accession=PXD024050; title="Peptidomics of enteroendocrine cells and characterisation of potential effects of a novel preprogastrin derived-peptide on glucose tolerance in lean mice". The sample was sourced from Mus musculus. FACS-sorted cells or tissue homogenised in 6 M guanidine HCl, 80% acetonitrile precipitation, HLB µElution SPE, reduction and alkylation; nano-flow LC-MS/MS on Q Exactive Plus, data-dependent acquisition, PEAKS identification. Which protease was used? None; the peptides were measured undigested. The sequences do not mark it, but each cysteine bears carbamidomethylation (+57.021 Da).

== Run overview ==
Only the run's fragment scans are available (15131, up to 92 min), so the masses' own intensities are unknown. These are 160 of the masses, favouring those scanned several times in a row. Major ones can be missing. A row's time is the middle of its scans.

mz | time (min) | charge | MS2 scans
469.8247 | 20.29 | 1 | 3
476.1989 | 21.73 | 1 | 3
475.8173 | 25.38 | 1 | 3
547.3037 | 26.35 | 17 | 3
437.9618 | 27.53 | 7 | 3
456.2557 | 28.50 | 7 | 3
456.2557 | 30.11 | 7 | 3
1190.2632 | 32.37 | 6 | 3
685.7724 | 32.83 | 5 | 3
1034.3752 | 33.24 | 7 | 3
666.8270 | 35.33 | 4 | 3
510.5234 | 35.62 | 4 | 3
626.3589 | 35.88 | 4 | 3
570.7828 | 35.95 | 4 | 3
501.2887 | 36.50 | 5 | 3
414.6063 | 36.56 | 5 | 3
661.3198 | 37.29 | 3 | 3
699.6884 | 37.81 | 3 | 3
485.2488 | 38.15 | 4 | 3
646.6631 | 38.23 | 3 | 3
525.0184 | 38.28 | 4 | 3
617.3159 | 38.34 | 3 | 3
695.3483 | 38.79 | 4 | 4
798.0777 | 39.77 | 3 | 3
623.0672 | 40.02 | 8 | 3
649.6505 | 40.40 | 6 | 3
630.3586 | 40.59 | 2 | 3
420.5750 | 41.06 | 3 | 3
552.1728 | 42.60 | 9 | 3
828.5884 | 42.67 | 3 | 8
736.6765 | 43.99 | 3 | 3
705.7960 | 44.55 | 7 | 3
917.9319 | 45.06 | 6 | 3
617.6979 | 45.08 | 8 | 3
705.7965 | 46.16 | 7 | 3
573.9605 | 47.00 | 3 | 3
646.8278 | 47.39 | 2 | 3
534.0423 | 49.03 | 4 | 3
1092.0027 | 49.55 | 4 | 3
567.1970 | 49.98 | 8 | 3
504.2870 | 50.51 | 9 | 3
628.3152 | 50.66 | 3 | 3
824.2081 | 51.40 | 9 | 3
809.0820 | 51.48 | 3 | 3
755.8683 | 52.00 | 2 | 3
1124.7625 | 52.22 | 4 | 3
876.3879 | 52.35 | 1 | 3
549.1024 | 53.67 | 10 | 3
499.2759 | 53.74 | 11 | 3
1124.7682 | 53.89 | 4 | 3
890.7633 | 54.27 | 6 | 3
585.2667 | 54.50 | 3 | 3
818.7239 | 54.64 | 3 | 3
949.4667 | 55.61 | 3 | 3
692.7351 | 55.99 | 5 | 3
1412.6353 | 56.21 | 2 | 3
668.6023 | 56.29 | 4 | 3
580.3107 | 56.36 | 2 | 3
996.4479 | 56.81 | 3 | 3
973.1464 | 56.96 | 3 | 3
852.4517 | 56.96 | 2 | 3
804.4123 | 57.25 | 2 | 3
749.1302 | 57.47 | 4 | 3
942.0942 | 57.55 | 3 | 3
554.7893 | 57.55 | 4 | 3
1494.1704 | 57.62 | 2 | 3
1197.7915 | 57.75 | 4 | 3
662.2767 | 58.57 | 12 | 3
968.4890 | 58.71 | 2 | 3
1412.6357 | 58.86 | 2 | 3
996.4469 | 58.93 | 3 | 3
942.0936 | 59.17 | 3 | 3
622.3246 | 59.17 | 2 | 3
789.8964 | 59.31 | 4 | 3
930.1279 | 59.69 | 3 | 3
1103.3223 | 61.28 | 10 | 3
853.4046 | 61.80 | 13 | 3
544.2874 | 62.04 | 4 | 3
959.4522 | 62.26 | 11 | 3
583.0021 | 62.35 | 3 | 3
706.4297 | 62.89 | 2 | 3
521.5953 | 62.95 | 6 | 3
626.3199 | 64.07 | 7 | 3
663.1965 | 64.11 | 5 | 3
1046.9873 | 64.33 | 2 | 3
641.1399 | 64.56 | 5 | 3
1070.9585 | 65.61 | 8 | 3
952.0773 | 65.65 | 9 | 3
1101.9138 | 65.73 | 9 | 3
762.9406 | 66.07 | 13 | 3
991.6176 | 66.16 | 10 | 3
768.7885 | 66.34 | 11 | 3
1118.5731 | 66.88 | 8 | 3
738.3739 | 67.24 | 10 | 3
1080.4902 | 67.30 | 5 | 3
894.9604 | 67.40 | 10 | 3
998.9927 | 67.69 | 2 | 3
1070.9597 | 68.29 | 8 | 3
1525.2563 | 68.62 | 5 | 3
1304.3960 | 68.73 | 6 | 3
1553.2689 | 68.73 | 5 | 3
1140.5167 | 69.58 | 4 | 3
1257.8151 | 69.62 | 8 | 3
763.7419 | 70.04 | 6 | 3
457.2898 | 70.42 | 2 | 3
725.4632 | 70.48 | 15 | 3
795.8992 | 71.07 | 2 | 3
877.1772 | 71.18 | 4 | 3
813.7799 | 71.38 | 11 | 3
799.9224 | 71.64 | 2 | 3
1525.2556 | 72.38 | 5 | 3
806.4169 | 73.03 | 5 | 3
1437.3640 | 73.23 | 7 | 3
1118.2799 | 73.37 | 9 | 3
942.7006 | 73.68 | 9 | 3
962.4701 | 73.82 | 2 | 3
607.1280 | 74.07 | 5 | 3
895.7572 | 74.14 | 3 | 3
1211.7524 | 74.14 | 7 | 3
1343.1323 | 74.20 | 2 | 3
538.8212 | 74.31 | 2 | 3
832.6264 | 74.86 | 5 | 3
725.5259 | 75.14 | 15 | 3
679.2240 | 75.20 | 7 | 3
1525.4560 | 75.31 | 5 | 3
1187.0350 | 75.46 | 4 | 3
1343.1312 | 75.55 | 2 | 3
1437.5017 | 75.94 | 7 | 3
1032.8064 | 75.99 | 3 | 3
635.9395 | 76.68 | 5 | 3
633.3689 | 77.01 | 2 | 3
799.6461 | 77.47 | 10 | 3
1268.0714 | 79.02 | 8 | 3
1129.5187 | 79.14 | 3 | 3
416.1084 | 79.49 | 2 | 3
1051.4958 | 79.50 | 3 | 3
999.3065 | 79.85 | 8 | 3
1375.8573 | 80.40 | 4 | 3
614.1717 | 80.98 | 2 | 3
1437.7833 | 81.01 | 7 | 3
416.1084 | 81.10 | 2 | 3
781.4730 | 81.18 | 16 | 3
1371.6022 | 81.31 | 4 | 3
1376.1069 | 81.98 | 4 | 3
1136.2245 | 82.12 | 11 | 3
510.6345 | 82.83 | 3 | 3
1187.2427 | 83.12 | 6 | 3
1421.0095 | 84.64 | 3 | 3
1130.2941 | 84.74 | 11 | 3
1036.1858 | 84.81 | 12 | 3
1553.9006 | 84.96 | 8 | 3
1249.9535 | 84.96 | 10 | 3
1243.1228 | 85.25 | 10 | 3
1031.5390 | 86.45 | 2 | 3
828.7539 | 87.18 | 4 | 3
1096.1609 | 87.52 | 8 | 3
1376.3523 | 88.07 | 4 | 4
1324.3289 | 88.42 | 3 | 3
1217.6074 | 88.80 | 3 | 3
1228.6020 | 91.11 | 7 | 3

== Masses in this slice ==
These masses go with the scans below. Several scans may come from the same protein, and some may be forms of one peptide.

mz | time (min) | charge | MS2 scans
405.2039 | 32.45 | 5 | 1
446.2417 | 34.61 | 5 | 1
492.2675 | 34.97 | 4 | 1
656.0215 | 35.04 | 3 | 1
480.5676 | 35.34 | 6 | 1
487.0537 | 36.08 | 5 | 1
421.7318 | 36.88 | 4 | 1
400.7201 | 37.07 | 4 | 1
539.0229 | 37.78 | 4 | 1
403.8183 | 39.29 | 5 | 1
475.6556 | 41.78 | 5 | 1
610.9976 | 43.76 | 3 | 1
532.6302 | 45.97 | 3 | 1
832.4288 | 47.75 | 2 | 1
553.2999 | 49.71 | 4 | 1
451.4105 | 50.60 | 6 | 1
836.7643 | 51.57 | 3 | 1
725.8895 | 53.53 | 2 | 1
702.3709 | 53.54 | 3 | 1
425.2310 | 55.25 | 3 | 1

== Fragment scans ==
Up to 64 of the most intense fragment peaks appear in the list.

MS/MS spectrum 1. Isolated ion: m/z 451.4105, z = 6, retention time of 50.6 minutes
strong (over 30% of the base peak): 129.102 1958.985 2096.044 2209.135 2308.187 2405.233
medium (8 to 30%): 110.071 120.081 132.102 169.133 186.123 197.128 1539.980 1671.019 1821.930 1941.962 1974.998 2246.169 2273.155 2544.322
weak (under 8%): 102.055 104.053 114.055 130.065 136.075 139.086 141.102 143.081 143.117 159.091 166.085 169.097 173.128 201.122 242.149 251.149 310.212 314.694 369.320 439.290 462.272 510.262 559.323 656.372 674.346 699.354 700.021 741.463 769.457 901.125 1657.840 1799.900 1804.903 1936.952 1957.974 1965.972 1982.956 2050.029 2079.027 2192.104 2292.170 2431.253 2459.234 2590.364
Interpretation: (+42.01)-AGKPVLHHFNARGRMECIRWLL
Reliability: 0.90
Source protein: a variant or close relative of Glutathione S-transferase A1 (Gsta1, P13745)
Assignments:
* 132.102 = y(1)
* 1821.930 = y(14)
* 1958.985 = y(15)
* 2096.044 = y(16)
* 699.354 = y(16)(3+)
* 2209.135 = y(17)
* 2308.187 = y(18)
* 2405.233 = y(19)
* 2590.364 = y(21)
* 114.055 = b(1)
* 2273.155 = b(19)
* 2459.234 = b(20)
* 1657.840 = y(13)-NH3
* 1804.903 = y(14)-NH3
* 1941.962 = y(15)-NH3
* 2079.027 = y(16)-NH3
* 2192.104 = y(17)-NH3
* 143.081 = a(2)
* 2431.253 = a(20)
* 169.133 = internal-PV-CO
* 186.123 = internal-GK
* 197.128 = internal-PV
* 251.149 = internal-LH
* 310.212 = internal-PVL
* 102.055 = Imm-E
* 104.053 = Imm-M
* 110.071 = Imm-H
* 120.081 = Imm-F
* 159.091 = Imm-W

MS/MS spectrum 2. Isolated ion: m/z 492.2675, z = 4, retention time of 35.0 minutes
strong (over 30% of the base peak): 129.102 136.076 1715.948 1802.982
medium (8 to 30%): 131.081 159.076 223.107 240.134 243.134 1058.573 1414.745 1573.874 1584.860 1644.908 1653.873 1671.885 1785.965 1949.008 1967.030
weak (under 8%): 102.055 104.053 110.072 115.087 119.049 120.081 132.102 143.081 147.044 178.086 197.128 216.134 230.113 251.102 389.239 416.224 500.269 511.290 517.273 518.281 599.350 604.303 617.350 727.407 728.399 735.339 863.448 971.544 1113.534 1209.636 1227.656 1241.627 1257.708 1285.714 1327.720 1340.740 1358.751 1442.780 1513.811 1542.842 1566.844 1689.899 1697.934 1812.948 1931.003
Interpretation: YSAASKEKKLDQVEKEL
Reliability: 0.99
Source protein: ATP synthase peripheral stalk subunit OSCP, mitochondrial (Atp5po, Q9DB20)
Assignments:
* 132.102 = y(1)
* 389.239 = y(3)
* 518.281 = y(4)
* 617.350 = y(5)
* 1358.751 = y(11)
* 1573.874 = y(13)
* 1644.908 = y(14)
* 1715.948 = y(15)
* 1802.982 = y(16)
* 251.102 = b(2)
* 243.134 = y(2)-H2O
* 500.269 = y(4)-H2O
* 1340.740 = y(11)-H2O
* 1697.934 = y(15)-H2O
* 1785.965 = y(16)-NH3
* 223.107 = a(2)
* 115.087 = internal-AA-CO
* 131.081 = internal-SA-CO
* 143.081 = internal-AA
* 159.076 = internal-SA
* 216.134 = internal-SK
* 230.113 = internal-SAA
* 102.055 = Imm-E
* 136.076 = Imm-Y

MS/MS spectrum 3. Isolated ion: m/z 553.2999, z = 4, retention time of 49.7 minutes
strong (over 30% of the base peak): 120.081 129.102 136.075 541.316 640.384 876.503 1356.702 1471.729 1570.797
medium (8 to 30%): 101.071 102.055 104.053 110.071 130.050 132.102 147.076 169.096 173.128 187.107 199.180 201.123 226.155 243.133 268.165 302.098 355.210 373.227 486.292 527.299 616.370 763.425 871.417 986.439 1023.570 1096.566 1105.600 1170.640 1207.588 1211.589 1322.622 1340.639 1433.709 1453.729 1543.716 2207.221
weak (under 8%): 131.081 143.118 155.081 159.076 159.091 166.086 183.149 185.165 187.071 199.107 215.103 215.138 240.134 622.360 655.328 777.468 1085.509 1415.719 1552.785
Interpretation: KMIPAVVDGEFFPRHPKEL
Reliability: 0.99
Source protein: Acylcarnitine hydrolase (Ces2c, Q91WG0)
Assignments:
* 132.102 = y(1)
* 486.292 = y(4)
* 876.503 = y(7)
* 1023.570 = y(8)
* 1170.640 = y(9)
* 1356.702 = y(11)
* 1471.729 = y(12)
* 1570.797 = y(13)
* 373.227 = b(3)
* 541.316 = b(5)
* 640.384 = b(6)
* 243.133 = y(2)-H2O
* 1453.729 = y(12)-H2O
* 1552.785 = y(13)-H2O
* 159.076 = internal-GE-CO
* 169.096 = internal-PA
* 187.071 = internal-GE
* 187.107 = internal-VD-CO
* 215.103 = internal-VD
* 226.155 = internal-PK
* 268.165 = internal-PAV
* 302.098 = internal-DGE
* 616.370 = internal-PRHPK
* 102.055 = Imm-E
* 104.053 = Imm-M
* 110.071 = Imm-H
* 120.081 = Imm-F

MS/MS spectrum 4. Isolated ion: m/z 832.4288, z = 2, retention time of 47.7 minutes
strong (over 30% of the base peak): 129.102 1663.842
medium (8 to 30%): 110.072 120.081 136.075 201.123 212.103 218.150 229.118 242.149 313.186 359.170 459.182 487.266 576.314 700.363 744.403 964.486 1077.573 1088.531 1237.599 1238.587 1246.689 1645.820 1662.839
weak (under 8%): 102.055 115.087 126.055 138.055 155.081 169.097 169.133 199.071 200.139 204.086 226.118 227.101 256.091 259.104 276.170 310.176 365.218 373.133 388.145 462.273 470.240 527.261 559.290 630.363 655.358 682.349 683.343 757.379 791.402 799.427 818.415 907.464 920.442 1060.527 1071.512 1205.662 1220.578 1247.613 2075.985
Interpretation: (+42.01)-SSGNAKIGYPAPNFKA
Reliability: 0.99
Source protein: Peroxiredoxin-1 (Prdx1, P35700)
Assignments:
* 218.150 = y(2)
* 365.218 = y(3)
* 576.314 = y(5)
* 744.403 = y(7)
* 907.464 = y(8)
* 964.486 = y(9)
* 1077.573 = y(10)
* 1205.662 = y(11)
* 388.145 = b(4)
* 459.182 = b(5)
* 700.363 = b(7)
* 757.379 = b(8)
* 920.442 = b(9)
* 1088.531 = b(11)
* 200.139 = y(2)-H2O
* 201.123 = y(2)-NH3
* 559.290 = y(5)-NH3
* 199.071 = b(2)-H2O
* 256.091 = b(3)-H2O
* 682.349 = b(7)-H2O
* 683.343 = b(7)-NH3
* 1071.512 = b(11)-NH3
* 102.055 = a(1)
* 1663.842 = p
* 259.104 = internal-SGN
* 359.170 = internal-PNF
* 462.273 = internal-KIGY
* 487.266 = internal-PNFK
* 527.261 = internal-PAPNF
* 655.358 = internal-PAPNFK
* 120.081 = Imm-F
* 136.075 = Imm-Y

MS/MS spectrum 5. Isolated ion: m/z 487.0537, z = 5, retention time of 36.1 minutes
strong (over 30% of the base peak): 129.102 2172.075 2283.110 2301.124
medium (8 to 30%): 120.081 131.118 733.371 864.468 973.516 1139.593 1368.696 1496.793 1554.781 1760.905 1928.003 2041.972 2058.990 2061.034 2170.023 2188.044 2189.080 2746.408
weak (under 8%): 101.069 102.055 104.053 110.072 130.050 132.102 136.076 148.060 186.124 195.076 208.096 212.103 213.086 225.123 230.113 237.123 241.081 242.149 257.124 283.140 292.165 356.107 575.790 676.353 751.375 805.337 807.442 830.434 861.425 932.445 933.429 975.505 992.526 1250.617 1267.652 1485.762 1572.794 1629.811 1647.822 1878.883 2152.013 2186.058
Interpretation: LQEDGKTYKTQFQGNNRYKL
Reliability: 0.99
Source protein: Odorant-binding protein 1a (Obp1a, Q9D3H2)
Assignments:
* 132.102 = y(1)
* 807.442 = y(6)
* 864.468 = y(7)
* 992.526 = y(8)
* 1139.593 = y(9)
* 1267.652 = y(10)
* 1368.696 = y(11)
* 1496.793 = y(12)
* 830.434 = y(13)(2+)
* 1760.905 = y(14)
* 973.516 = y(16)(2+)
* 2061.034 = y(17)
* 242.149 = b(2)
* 975.505 = y(8)-NH3
* 1250.617 = y(10)-NH3
* 1928.003 = y(16)-H2O
* 2301.124 = y(19)-NH3
* 225.123 = b(2)-NH3
* 2283.110 = b(19)-NH3
* 186.124 = internal-GK
* 212.103 = internal-TQ-H2O
* 230.113 = internal-TQ
* 292.165 = internal-YK
* 102.055 = Imm-E
* 120.081 = Imm-F
* 136.076 = Imm-Y

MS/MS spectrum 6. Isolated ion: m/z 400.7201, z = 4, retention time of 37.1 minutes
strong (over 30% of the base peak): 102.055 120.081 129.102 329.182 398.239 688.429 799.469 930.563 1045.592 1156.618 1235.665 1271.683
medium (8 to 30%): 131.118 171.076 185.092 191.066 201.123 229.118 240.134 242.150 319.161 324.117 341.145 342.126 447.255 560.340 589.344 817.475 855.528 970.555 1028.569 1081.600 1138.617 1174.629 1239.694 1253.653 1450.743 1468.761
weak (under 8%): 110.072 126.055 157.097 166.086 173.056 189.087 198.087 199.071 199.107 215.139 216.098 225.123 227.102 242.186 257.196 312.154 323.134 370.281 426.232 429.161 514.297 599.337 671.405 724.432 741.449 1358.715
Interpretation: IQSPEDLEKLKKDG
Reliability: 0.99
Source protein: Glutathione S-transferase A1 (Gsta1, P13745) (or a close relative)
Assignments:
* 191.066 = y(2)
* 319.161 = y(3)
* 447.255 = y(4)
* 560.340 = y(5)
* 688.429 = y(6)
* 817.475 = y(7)
* 930.563 = y(8)
* 1045.592 = y(9)
* 1174.629 = y(10)
* 1271.683 = y(11)
* 1358.715 = y(12)
* 242.150 = b(2)
* 329.182 = b(3)
* 426.232 = b(4)
* 173.056 = y(2)-H2O
* 671.405 = y(6)-NH3
* 799.469 = y(7)-H2O
* 1028.569 = y(9)-NH3
* 514.297 = y(9)-H2O(2+)
* 1156.618 = y(10)-H2O
* 1468.761 = y(13)-H2O
* 225.123 = b(2)-NH3
* 312.154 = b(3)-NH3
* 398.239 = a(4)
* 157.097 = internal-SP-CO
* 185.092 = internal-SP
* 198.087 = internal-QS-H2O
* 199.107 = internal-PE-CO
* 201.123 = internal-DL-CO
* 216.098 = internal-QS
* 227.102 = internal-PE
* 229.118 = internal-DL
* 242.186 = internal-KL
* 257.196 = internal-KK
* 324.117 = internal-PED-H2O
* 342.126 = internal-PED
* 370.281 = internal-KLK
* 429.161 = internal-SPED
* 102.055 = Imm-E

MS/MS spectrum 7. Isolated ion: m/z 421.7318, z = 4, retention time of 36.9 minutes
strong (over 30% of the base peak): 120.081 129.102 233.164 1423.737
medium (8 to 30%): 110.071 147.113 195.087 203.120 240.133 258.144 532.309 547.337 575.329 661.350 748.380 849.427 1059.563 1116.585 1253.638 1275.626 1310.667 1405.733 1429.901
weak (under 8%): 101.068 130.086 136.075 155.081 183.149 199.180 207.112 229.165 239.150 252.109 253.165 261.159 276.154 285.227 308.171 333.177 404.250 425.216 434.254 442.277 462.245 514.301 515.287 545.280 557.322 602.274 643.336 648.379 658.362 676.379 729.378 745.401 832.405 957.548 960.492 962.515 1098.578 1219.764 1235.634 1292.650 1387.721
Interpretation: FILGHGPLTSEQKEK
Reliability: 0.99
Source protein: Odorant-binding protein 1a (Obp1a, Q9D3H2)
Assignments:
* 147.113 = y(1)
* 276.154 = y(2)
* 404.250 = y(3)
* 532.309 = y(4)
* 661.350 = y(5)
* 748.380 = y(6)
* 849.427 = y(7)
* 425.216 = y(7)(2+)
* 962.515 = y(8)
* 1059.563 = y(9)
* 1116.585 = y(10)
* 1253.638 = y(11)
* 1310.667 = y(12)
* 1423.737 = y(13)
* 261.159 = b(2)
* 129.102 = y(1)-H2O
* 130.086 = y(1)-NH3
* 258.144 = y(2)-H2O
* 514.301 = y(4)-H2O
* 515.287 = y(4)-NH3
* 643.336 = y(5)-H2O
* 832.405 = y(7)-NH3
* 1098.578 = y(10)-H2O
* 1235.634 = y(11)-H2O
* 1292.650 = y(12)-H2O
* 1405.733 = y(13)-H2O
* 233.164 = a(2)
* 155.081 = internal-GP
* 195.087 = internal-GH
* 252.109 = internal-GHG
* 308.171 = internal-LGH
* 110.071 = Imm-H
* 120.081 = Imm-F

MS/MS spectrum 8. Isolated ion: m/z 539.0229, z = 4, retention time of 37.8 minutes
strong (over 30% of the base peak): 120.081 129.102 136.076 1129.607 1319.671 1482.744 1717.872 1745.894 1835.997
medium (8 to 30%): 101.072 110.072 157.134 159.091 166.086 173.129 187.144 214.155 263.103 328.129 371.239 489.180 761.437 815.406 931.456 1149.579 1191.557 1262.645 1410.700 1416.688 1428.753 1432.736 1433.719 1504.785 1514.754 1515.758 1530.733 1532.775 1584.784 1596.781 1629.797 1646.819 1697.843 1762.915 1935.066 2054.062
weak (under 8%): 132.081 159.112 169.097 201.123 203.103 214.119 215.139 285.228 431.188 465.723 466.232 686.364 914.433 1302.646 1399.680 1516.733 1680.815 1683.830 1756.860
Interpretation: WCQRKTAPYKNVNVQNF
Reliability: 0.99
Source protein: Alpha-actinin-4 (Actn4, P57780)
Assignments:
* 166.086 = y(1)
* 931.456 = b(7)
* 466.232 = b(7)(2+)
* 1191.557 = b(9)
* 1319.671 = b(10)
* 1433.719 = b(11)
* 1532.775 = b(12)
* 1646.819 = b(13)
* 1745.894 = b(14)
* 263.103 = y(2)-NH3
* 1504.785 = y(13)-H2O
* 914.433 = b(7)-NH3
* 1302.646 = b(10)-NH3
* 1416.688 = b(11)-NH3
* 1514.754 = b(12)-H2O
* 1515.758 = b(12)-NH3
* 1629.797 = b(13)-NH3
* 815.406 = b(13)-NH3(2+)
* 169.097 = internal-AP
* 214.119 = internal-NV
* 101.072 = Imm-Q
* 120.081 = Imm-F
* 136.076 = Imm-Y
* 159.091 = Imm-W

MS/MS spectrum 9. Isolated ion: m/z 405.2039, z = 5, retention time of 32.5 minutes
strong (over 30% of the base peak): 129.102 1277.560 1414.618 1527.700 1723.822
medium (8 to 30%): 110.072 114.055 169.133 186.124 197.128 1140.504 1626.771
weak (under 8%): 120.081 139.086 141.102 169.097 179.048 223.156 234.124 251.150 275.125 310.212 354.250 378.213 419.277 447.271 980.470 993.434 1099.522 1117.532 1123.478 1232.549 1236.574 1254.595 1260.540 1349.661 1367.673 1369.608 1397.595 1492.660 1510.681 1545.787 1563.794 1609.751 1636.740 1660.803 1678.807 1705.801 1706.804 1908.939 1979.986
Relative to scan 1, the neutral mass is about 681.44 Da lighter. The peaks in common include that scan's b(1). Moved by the same mass: that scan's y(14) to 1140.504 (y(9) here), y(15) to 1277.560 (y(10) here), y(16) to 1414.618 (y(11) here), y(17) to 1527.700 (y(12) here), y(18) to 1626.771 (y(13) here).
Interpretation: (+42.01)-AGKPVLHHFNARGRMEC
Reliability: 0.99
Source protein: a variant or close relative of Glutathione S-transferase A1 (Gsta1, P13745)
Assignments:
* 179.048 = y(1)
* 993.434 = y(8)
* 1140.504 = y(9)
* 1277.560 = y(10)
* 1414.618 = y(11)
* 1527.700 = y(12)
* 1626.771 = y(13)
* 1723.822 = y(14)
* 1908.939 = y(16)
* 114.055 = b(1)
* 1123.478 = y(9)-NH3
* 1260.540 = y(10)-NH3
* 1397.595 = y(11)-NH3
* 1510.681 = y(12)-NH3
* 1609.751 = y(13)-NH3
* 1705.801 = y(14)-H2O
* 1706.804 = y(14)-NH3
* 378.213 = b(4)-H2O
* 169.133 = internal-PV-CO
* 186.124 = internal-GK
* 197.128 = internal-PV
* 223.156 = internal-LH-CO
* 251.150 = internal-LH
* 275.125 = internal-HH
* 310.212 = internal-PVL
* 447.271 = internal-PVLH
* 110.072 = Imm-H
* 120.081 = Imm-F

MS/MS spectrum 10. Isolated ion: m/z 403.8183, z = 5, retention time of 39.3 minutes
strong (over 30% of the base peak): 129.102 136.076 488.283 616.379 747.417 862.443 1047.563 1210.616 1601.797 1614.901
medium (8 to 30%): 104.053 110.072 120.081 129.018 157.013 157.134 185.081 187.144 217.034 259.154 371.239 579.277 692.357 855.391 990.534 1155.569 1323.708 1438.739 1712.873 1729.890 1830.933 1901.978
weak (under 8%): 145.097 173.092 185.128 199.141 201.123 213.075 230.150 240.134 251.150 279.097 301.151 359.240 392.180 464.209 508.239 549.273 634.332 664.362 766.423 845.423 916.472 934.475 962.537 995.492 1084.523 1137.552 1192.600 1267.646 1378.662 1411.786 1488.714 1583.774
Interpretation: IATKYDLYGKDMKERAL
Reliability: 0.99
Source protein: Glutathione S-transferase A1 (Gsta1, P13745) (or a close relative)
Assignments:
* 359.240 = y(3)
* 488.283 = y(4)
* 616.379 = y(5)
* 747.417 = y(6)
* 862.443 = y(7)
* 990.534 = y(8)
* 1047.563 = y(9)
* 1210.616 = y(10)
* 1323.708 = y(11)
* 1438.739 = y(12)
* 1601.797 = y(13)
* 1729.890 = y(14)
* 1830.933 = y(15)
* 1901.978 = y(16)
* 185.128 = b(2)
* 692.357 = b(6)
* 845.423 = y(7)-NH3
* 1583.774 = y(13)-H2O
* 1712.873 = y(14)-NH3
* 157.134 = a(2)
* 664.362 = a(6)
* 145.097 = internal-AT-CO
* 173.092 = internal-AT
* 230.150 = internal-TK
* 279.097 = internal-YD
* 301.151 = internal-GKD
* 392.180 = internal-YDL
* 508.239 = internal-TKYD
* 104.053 = Imm-M
* 136.076 = Imm-Y

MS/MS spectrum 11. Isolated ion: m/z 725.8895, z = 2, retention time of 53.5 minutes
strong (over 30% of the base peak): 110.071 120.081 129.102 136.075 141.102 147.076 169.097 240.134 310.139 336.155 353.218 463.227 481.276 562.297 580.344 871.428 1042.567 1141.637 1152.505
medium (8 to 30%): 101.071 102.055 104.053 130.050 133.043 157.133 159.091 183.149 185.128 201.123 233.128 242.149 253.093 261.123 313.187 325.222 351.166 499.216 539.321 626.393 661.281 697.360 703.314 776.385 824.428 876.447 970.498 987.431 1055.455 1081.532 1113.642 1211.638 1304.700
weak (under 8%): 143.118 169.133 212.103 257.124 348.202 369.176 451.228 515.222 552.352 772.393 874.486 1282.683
Interpretation: PAALQVPIHDVYQ
Reliability: 0.99
Source protein: RNA-binding protein 47 (Rbm47, Q91WT8)
Assignments:
* 147.076 = y(1)
* 310.139 = y(2)
* 871.428 = y(7)
* 970.498 = y(8)
* 1211.638 = y(10)
* 1282.683 = y(11)
* 169.097 = b(2)
* 240.134 = b(3)
* 353.218 = b(4)
* 481.276 = b(5)
* 580.344 = b(6)
* 1042.567 = b(10)
* 1141.637 = b(11)
* 1304.700 = b(12)
* 130.050 = y(1)-NH3
* 1081.532 = y(9)-NH3
* 141.102 = a(2)
* 325.222 = a(4)
* 552.352 = a(6)
* 1113.642 = a(11)
* 157.133 = internal-AL-CO
* 185.128 = internal-AL
* 242.149 = internal-LQ
* 253.093 = internal-HD
* 313.187 = internal-ALQ
* 348.202 = internal-PIH
* 463.227 = internal-PIHD
* 515.222 = internal-HDVY
* 562.297 = internal-PIHDV
* 101.071 = Imm-Q
* 110.071 = Imm-H
* 136.075 = Imm-Y

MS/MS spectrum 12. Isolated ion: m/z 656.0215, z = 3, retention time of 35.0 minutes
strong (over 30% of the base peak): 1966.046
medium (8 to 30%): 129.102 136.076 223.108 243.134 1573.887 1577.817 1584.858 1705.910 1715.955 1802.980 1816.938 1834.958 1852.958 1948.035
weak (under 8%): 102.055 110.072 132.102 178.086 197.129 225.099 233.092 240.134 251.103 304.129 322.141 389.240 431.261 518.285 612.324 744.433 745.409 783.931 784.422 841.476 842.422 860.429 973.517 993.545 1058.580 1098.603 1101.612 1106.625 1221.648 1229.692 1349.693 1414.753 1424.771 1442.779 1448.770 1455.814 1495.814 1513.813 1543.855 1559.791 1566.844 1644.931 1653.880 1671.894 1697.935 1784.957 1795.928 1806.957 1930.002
Same neutral mass as scan 2, in a different charge state and at about the same time. The peaks in common include scan 2's b(2), y(1), y(3), y(4), y(13), y(14), y(15) and y(16).
Interpretation: YSAASKEKKLDQVEKEL
Reliability: 0.99
Source protein: ATP synthase peripheral stalk subunit OSCP, mitochondrial (Atp5po, Q9DB20)
Assignments:
* 132.102 = y(1)
* 389.240 = y(3)
* 518.285 = y(4)
* 745.409 = y(6)
* 860.429 = y(7)
* 973.517 = y(8)
* 1101.612 = y(9)
* 1229.692 = y(10)
* 1573.887 = y(13)
* 1644.931 = y(14)
* 1715.955 = y(15)
* 1802.980 = y(16)
* 251.103 = b(2)
* 322.141 = b(3)
* 993.545 = b(9)
* 1106.625 = b(10)
* 1221.648 = b(11)
* 1349.693 = b(12)
* 1448.770 = b(13)
* 1577.817 = b(14)
* 1705.910 = b(15)
* 1834.958 = b(16)
* 243.134 = y(2)-H2O
* 842.422 = y(7)-H2O
* 1697.935 = y(15)-H2O
* 1784.957 = y(16)-H2O
* 233.092 = b(2)-H2O
* 304.129 = b(3)-H2O
* 1559.791 = b(14)-H2O
* 1816.938 = b(16)-H2O
* 223.108 = a(2)
* 1806.957 = a(16)
* 1966.046 = p
* 102.055 = Imm-E
* 136.076 = Imm-Y

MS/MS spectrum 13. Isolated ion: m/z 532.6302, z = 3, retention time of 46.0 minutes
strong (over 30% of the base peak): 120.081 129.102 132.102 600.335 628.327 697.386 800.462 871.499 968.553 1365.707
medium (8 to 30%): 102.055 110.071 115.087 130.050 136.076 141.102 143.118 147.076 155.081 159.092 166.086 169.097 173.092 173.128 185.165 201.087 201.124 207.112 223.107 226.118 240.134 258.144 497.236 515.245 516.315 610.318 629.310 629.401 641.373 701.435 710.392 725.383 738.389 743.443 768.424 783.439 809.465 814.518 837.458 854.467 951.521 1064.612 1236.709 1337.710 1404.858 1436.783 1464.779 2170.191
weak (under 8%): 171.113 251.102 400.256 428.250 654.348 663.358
Interpretation: AEEKGIPAGNIREVL
Reliability: 0.99
Source protein: Odorant-binding protein 1a (Obp1a, Q9D3H2)
Assignments:
* 132.102 = y(1)
* 516.315 = y(4)
* 629.401 = y(5)
* 743.443 = y(6)
* 800.462 = y(7)
* 871.499 = y(8)
* 968.553 = y(9)
* 201.087 = b(2)
* 515.245 = b(5)
* 628.327 = b(6)
* 725.383 = b(7)
* 1365.707 = b(13)
* 1464.779 = b(14)
* 783.439 = y(7)-NH3
* 854.467 = y(8)-NH3
* 951.521 = y(9)-NH3
* 1064.612 = y(10)-NH3
* 497.236 = b(5)-H2O
* 610.318 = b(6)-H2O
* 173.092 = a(2)
* 600.335 = a(6)
* 697.386 = a(7)
* 1337.710 = a(13)
* 1436.783 = a(14)
* 226.118 = internal-PAG
* 428.250 = internal-EKGI
* 102.055 = Imm-E

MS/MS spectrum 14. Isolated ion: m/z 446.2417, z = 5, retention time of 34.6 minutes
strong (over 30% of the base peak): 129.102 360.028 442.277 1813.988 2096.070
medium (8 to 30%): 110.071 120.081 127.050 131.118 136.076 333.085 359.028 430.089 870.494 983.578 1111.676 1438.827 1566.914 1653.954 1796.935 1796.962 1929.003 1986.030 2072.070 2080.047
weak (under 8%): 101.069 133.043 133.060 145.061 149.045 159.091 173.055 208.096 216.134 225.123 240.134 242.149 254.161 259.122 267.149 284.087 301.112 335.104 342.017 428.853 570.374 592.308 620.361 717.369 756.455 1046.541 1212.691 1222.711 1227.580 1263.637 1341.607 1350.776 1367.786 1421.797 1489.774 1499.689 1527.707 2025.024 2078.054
Interpretation: LQGDCSKAQQKLNWKPRVA
Reliability: 0.99
Source protein: GDP-mannose 4,6 dehydratase (Gmds, Q8K0C9)
Assignments:
* 442.277 = y(4)
* 570.374 = y(5)
* 756.455 = y(6)
* 870.494 = y(7)
* 983.578 = y(8)
* 1111.676 = y(9)
* 620.361 = y(10)(2+)
* 1367.786 = y(11)
* 1438.827 = y(12)
* 1566.914 = y(13)
* 1653.954 = y(14)
* 1813.988 = y(15)
* 1929.003 = y(16)
* 1986.030 = y(17)
* 242.149 = b(2)
* 1222.711 = y(10)-NH3
* 1350.776 = y(11)-NH3
* 1421.797 = y(12)-NH3
* 1796.962 = y(15)-NH3
* 2096.070 = y(18)-H2O
* 225.123 = b(2)-NH3
* 1227.580 = b(11)-NH3
* 145.061 = internal-GD-CO
* 173.055 = internal-GD
* 216.134 = internal-SK
* 254.161 = internal-PR
* 301.112 = internal-QGD
* 333.085 = internal-GDC
* 133.043 = Imm-C(cam)
* 159.091 = Imm-W

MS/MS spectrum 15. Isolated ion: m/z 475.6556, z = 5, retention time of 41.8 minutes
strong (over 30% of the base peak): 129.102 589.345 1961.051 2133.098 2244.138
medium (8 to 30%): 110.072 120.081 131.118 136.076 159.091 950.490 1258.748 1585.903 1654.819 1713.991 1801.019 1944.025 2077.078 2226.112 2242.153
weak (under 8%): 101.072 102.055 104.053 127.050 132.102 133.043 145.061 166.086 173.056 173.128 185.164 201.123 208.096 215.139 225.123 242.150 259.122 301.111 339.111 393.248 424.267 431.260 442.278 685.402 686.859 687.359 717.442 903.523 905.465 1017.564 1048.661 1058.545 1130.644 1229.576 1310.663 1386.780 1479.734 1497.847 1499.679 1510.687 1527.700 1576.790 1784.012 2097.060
Compared with scan 14, this peptide measures about 147.07 Da heavier. Shared peaks include scan 14's b(2). Moved by the same mass: scan 14's y(4) to 589.345 (y(5) here), y(5) to 717.442 (y(6) here), y(6) to 903.523 (y(7) here), y(7) to 1017.564 (y(8) here), y(8) to 1130.644 (y(9) here).
Interpretation: LQGDCSKAQQKLNWKPRVAF
Reliability: 0.99
Source protein: GDP-mannose 4,6 dehydratase (Gmds, Q8K0C9)
Assignments:
* 166.086 = y(1)
* 589.345 = y(5)
* 717.442 = y(6)
* 903.523 = y(7)
* 1017.564 = y(8)
* 1130.644 = y(9)
* 1258.748 = y(10)
* 1585.903 = y(13)
* 1713.991 = y(14)
* 1801.019 = y(15)
* 1961.051 = y(16)
* 2133.098 = y(18)
* 242.150 = b(2)
* 1784.012 = y(15)-NH3
* 1944.025 = y(16)-NH3
* 1058.545 = y(18)-NH3(2+)
* 2244.138 = y(19)-NH3
* 225.123 = b(2)-NH3
* 145.061 = internal-GD-CO
* 173.056 = internal-GD
* 301.111 = internal-QGD
* 424.267 = internal-PRVA
* 101.072 = Imm-Q
* 120.081 = Imm-F
* 133.043 = Imm-C(cam)
* 159.091 = Imm-W

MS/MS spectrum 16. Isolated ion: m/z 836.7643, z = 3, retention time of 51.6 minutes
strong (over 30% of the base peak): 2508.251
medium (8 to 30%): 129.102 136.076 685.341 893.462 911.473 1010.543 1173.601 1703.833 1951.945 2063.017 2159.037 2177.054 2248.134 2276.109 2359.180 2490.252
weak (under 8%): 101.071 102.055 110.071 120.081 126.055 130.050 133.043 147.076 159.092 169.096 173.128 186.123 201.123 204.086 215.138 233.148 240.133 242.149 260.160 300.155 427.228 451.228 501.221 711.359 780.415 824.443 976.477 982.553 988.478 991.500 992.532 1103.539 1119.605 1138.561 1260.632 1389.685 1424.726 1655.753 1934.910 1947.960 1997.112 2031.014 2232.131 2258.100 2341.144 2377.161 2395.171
Interpretation: (+42.01)-ACARPLISVYSEKGESSGKNVTL
Reliability: 0.99
Source protein: Large ribosomal subunit protein uL4 (Rpl4, Q9D8E6)
Assignments:
* 233.148 = y(2)
* 991.500 = y(10)
* 1119.605 = y(11)
* 501.221 = b(4)
* 711.359 = b(6)
* 824.443 = b(7)
* 911.473 = b(8)
* 1010.543 = b(9)
* 1173.601 = b(10)
* 1260.632 = b(11)
* 1389.685 = b(12)
* 1703.833 = b(15)
* 1934.910 = b(18)
* 2063.017 = b(19)
* 2177.054 = b(20)
* 2276.109 = b(21)
* 1138.561 = b(21)(2+)
* 2377.161 = b(22)
* 215.138 = y(2)-H2O
* 893.462 = b(8)-H2O
* 992.532 = b(9)-H2O
* 2159.037 = b(20)-H2O
* 2258.100 = b(21)-H2O
* 2359.180 = b(22)-H2O
* 2248.134 = a(21)
* 2508.251 = p
* 173.128 = internal-IS-CO
* 186.123 = internal-KG
* 201.123 = internal-IS
* 102.055 = Imm-E
* 133.043 = Imm-C(cam)
* 136.076 = Imm-Y

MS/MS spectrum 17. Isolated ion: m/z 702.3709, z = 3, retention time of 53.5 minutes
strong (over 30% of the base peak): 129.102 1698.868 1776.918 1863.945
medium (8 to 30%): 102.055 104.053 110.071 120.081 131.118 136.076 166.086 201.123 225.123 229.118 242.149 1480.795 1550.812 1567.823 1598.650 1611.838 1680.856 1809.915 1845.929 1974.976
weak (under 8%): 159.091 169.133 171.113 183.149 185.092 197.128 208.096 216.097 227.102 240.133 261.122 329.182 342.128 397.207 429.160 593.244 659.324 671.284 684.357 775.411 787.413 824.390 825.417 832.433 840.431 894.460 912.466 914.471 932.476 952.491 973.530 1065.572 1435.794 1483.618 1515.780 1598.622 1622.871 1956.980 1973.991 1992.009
Compared with scan 6, the neutral mass is about 505.24 Da heavier. Shared peaks include scan 6's b(2) and b(3). Shifted by that mass: that scan's y(3) to 824.390 (y(7) here), y(4) to 952.491 (y(8) here), y(5) to 1065.572 (y(9) here), y(8) to 1435.794 (y(12) here), y(9) to 1550.812 (y(13) here).
Interpretation: IQSPEDLEKLKKDGNLMF
Reliability: 0.99
Source protein: Glutathione S-transferase A1 (Gsta1, P13745) (or a close relative)
Assignments:
* 166.086 = y(1)
* 824.390 = y(7)
* 952.491 = y(8)
* 1065.572 = y(9)
* 1435.794 = y(12)
* 1550.812 = y(13)
* 840.431 = y(14)(2+)
* 1776.918 = y(15)
* 1863.945 = y(16)
* 932.476 = y(16)(2+)
* 1992.009 = y(17)
* 242.149 = b(2)
* 329.182 = b(3)
* 1845.929 = y(16)-H2O
* 1973.991 = y(17)-H2O
* 1974.976 = y(17)-NH3
* 225.123 = b(2)-NH3
* 185.092 = internal-SP
* 201.123 = internal-DL-CO
* 216.097 = internal-QS
* 227.102 = internal-PE
* 229.118 = internal-DL
* 342.128 = internal-PED
* 429.160 = internal-SPED
* 102.055 = Imm-E
* 104.053 = Imm-M
* 120.081 = Imm-F

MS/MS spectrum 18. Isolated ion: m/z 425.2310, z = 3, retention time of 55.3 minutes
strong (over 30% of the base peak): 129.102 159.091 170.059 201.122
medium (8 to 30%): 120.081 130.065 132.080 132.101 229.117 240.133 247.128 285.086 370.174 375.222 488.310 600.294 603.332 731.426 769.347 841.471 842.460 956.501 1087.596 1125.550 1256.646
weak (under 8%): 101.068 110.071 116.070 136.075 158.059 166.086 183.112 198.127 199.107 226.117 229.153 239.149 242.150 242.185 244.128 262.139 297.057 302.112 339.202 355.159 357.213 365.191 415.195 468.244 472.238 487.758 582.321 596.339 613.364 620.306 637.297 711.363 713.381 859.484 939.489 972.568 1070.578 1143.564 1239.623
Interpretation: WDIQKDLKDL
Reliability: 0.99
Source protein: L-lactate dehydrogenase B chain (Ldhb, P16125)
Assignments:
* 132.101 = y(1)
* 247.128 = y(2)
* 375.222 = y(3)
* 488.310 = y(4)
* 603.332 = y(5)
* 731.426 = y(6)
* 859.484 = y(7)
* 972.568 = y(8)
* 1087.596 = y(9)
* 302.112 = b(2)
* 415.195 = b(3)
* 229.117 = y(2)-H2O
* 357.213 = y(3)-H2O
* 841.471 = y(7)-H2O
* 842.460 = y(7)-NH3
* 769.347 = b(6)-NH3
* 1125.550 = b(9)-NH3
* 472.238 = internal-DLKD
* 159.091 = Imm-W

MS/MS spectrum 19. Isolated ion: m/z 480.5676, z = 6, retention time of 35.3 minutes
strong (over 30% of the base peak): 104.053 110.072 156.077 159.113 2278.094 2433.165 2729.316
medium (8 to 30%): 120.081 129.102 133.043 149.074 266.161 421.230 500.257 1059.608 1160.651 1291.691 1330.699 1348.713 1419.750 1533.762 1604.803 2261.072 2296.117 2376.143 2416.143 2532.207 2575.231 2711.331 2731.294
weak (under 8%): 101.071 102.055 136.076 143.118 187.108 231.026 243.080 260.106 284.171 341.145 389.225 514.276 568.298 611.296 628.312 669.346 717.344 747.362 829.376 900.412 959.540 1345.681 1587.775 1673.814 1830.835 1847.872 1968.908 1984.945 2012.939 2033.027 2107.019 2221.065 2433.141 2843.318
Interpretation: MQSVGNMRKCSTSRLLEACTFHKH
Reliability: 0.99
Source protein: Serotransferrin (Tf, Q921I1)
Assignments:
* 156.077 = y(1)
* 284.171 = y(2)
* 421.230 = y(3)
* 568.298 = y(4)
* 669.346 = y(5)
* 829.376 = y(6)
* 900.412 = y(7)
* 628.312 = y(10)(2+)
* 500.257 = y(12)(3+)
* 2376.143 = y(19)
* 2433.165 = y(20)
* 260.106 = b(2)
* 266.161 = y(2)-H2O
* 2416.143 = y(20)-NH3
* 2729.316 = y(23)-H2O
* 243.080 = b(2)-NH3
* 159.113 = internal-SV-CO
* 187.108 = internal-SV
* 514.276 = internal-TFHK
* 101.071 = Imm-Q
* 102.055 = Imm-E
* 104.053 = Imm-M
* 110.072 = Imm-H
* 120.081 = Imm-F
* 133.043 = Imm-C(cam)

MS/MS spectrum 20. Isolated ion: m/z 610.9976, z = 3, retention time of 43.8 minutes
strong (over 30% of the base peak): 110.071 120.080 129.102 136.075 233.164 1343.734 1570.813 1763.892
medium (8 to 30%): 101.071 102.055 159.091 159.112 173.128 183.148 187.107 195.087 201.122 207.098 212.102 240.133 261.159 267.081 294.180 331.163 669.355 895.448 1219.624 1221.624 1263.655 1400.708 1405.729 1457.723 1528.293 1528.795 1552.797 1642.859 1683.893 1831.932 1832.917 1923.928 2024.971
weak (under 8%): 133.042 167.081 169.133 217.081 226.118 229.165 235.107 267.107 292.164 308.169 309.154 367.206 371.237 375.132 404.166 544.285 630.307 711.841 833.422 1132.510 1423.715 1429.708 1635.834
Compared with scan 7, this peptide measures about 147.07 Da heavier. Shared peaks include scan 7's b(2). Shifted by that mass: that scan's y(1) to 294.180 (y(2) here), y(6) to 895.448 (y(7) here), y(10) to 1263.655 (y(11) here), y(11) to 1400.708 (y(12) here), y(12) to 1457.723 (y(13) here).
Interpretation: FILGHGPLTSEQKEKF
Reliability: 0.90
Source protein: Odorant-binding protein 1a (Obp1a, Q9D3H2)
Assignments:
* 294.180 = y(2)
* 895.448 = y(7)
* 1263.655 = y(11)
* 1400.708 = y(12)
* 1457.723 = y(13)
* 1570.813 = y(14)
* 1683.893 = y(15)
* 261.159 = b(2)
* 1552.797 = y(14)-H2O
* 233.164 = a(2)
* 308.169 = internal-LGH
* 101.071 = Imm-Q
* 102.055 = Imm-E
* 110.071 = Imm-H
* 120.080 = Imm-F

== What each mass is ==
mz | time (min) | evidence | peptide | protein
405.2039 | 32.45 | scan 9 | (+42.01)-AGKPVLHHFNARGRMEC | a variant or close relative of Gsta1
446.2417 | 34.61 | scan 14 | LQGDCSKAQQKLNWKPRVA | Gmds
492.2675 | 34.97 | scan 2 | YSAASKEKKLDQVEKEL | Atp5po
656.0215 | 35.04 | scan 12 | YSAASKEKKLDQVEKEL | Atp5po
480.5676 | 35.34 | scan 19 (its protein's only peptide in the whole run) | MQSVGNMRKCSTSRLLEACTFHKH | Tf (rests on one peptide)
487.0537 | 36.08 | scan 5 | LQEDGKTYKTQFQGNNRYKL | Obp1a
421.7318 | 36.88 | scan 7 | FILGHGPLTSEQKEK | Obp1a
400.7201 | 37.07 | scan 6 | IQSPEDLEKLKKDG | Gsta1 (or a close relative)
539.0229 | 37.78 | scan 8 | WCQRKTAPYKNVNVQNF | Actn4
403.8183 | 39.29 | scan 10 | IATKYDLYGKDMKERAL | Gsta1 (or a close relative)
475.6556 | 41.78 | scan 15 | LQGDCSKAQQKLNWKPRVAF | Gmds
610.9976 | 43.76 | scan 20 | FILGHGPLTSEQKEKF | Obp1a
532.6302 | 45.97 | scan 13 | AEEKGIPAGNIREVL | Obp1a
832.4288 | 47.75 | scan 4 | (+42.01)-SSGNAKIGYPAPNFKA | Prdx1
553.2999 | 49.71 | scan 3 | KMIPAVVDGEFFPRHPKEL | Ces2c
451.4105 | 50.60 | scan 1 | (+42.01)-AGKPVLHHFNARGRMECIRWLL | a variant or close relative of Gsta1
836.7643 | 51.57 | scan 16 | (+42.01)-ACARPLISVYSEKGESSGKNVTL | Rpl4
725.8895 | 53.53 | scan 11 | PAALQVPIHDVYQ | Rbm47
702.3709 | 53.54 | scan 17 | IQSPEDLEKLKKDGNLMF | Gsta1 (or a close relative)
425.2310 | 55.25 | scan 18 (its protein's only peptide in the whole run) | WDIQKDLKDL | Ldhb (rests on one peptide)

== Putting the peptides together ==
- Scans 1, 6, 9, 10 and 17: 5 peptides of Glutathione S-transferase A1 (Gsta1, P13745) or of its close relatives.
- Scans 5, 7, 13 and 20: 4 peptides of Odorant-binding protein 1a (Obp1a, Q9D3H2). These scans cover residues 78-97, 123-138 and 142-156 of its 163 residues.
- Scans 14 and 15: 2 peptides of GDP-mannose 4,6 dehydratase (Gmds, Q8K0C9). These scans cover residues 332-351 of its 372 residues.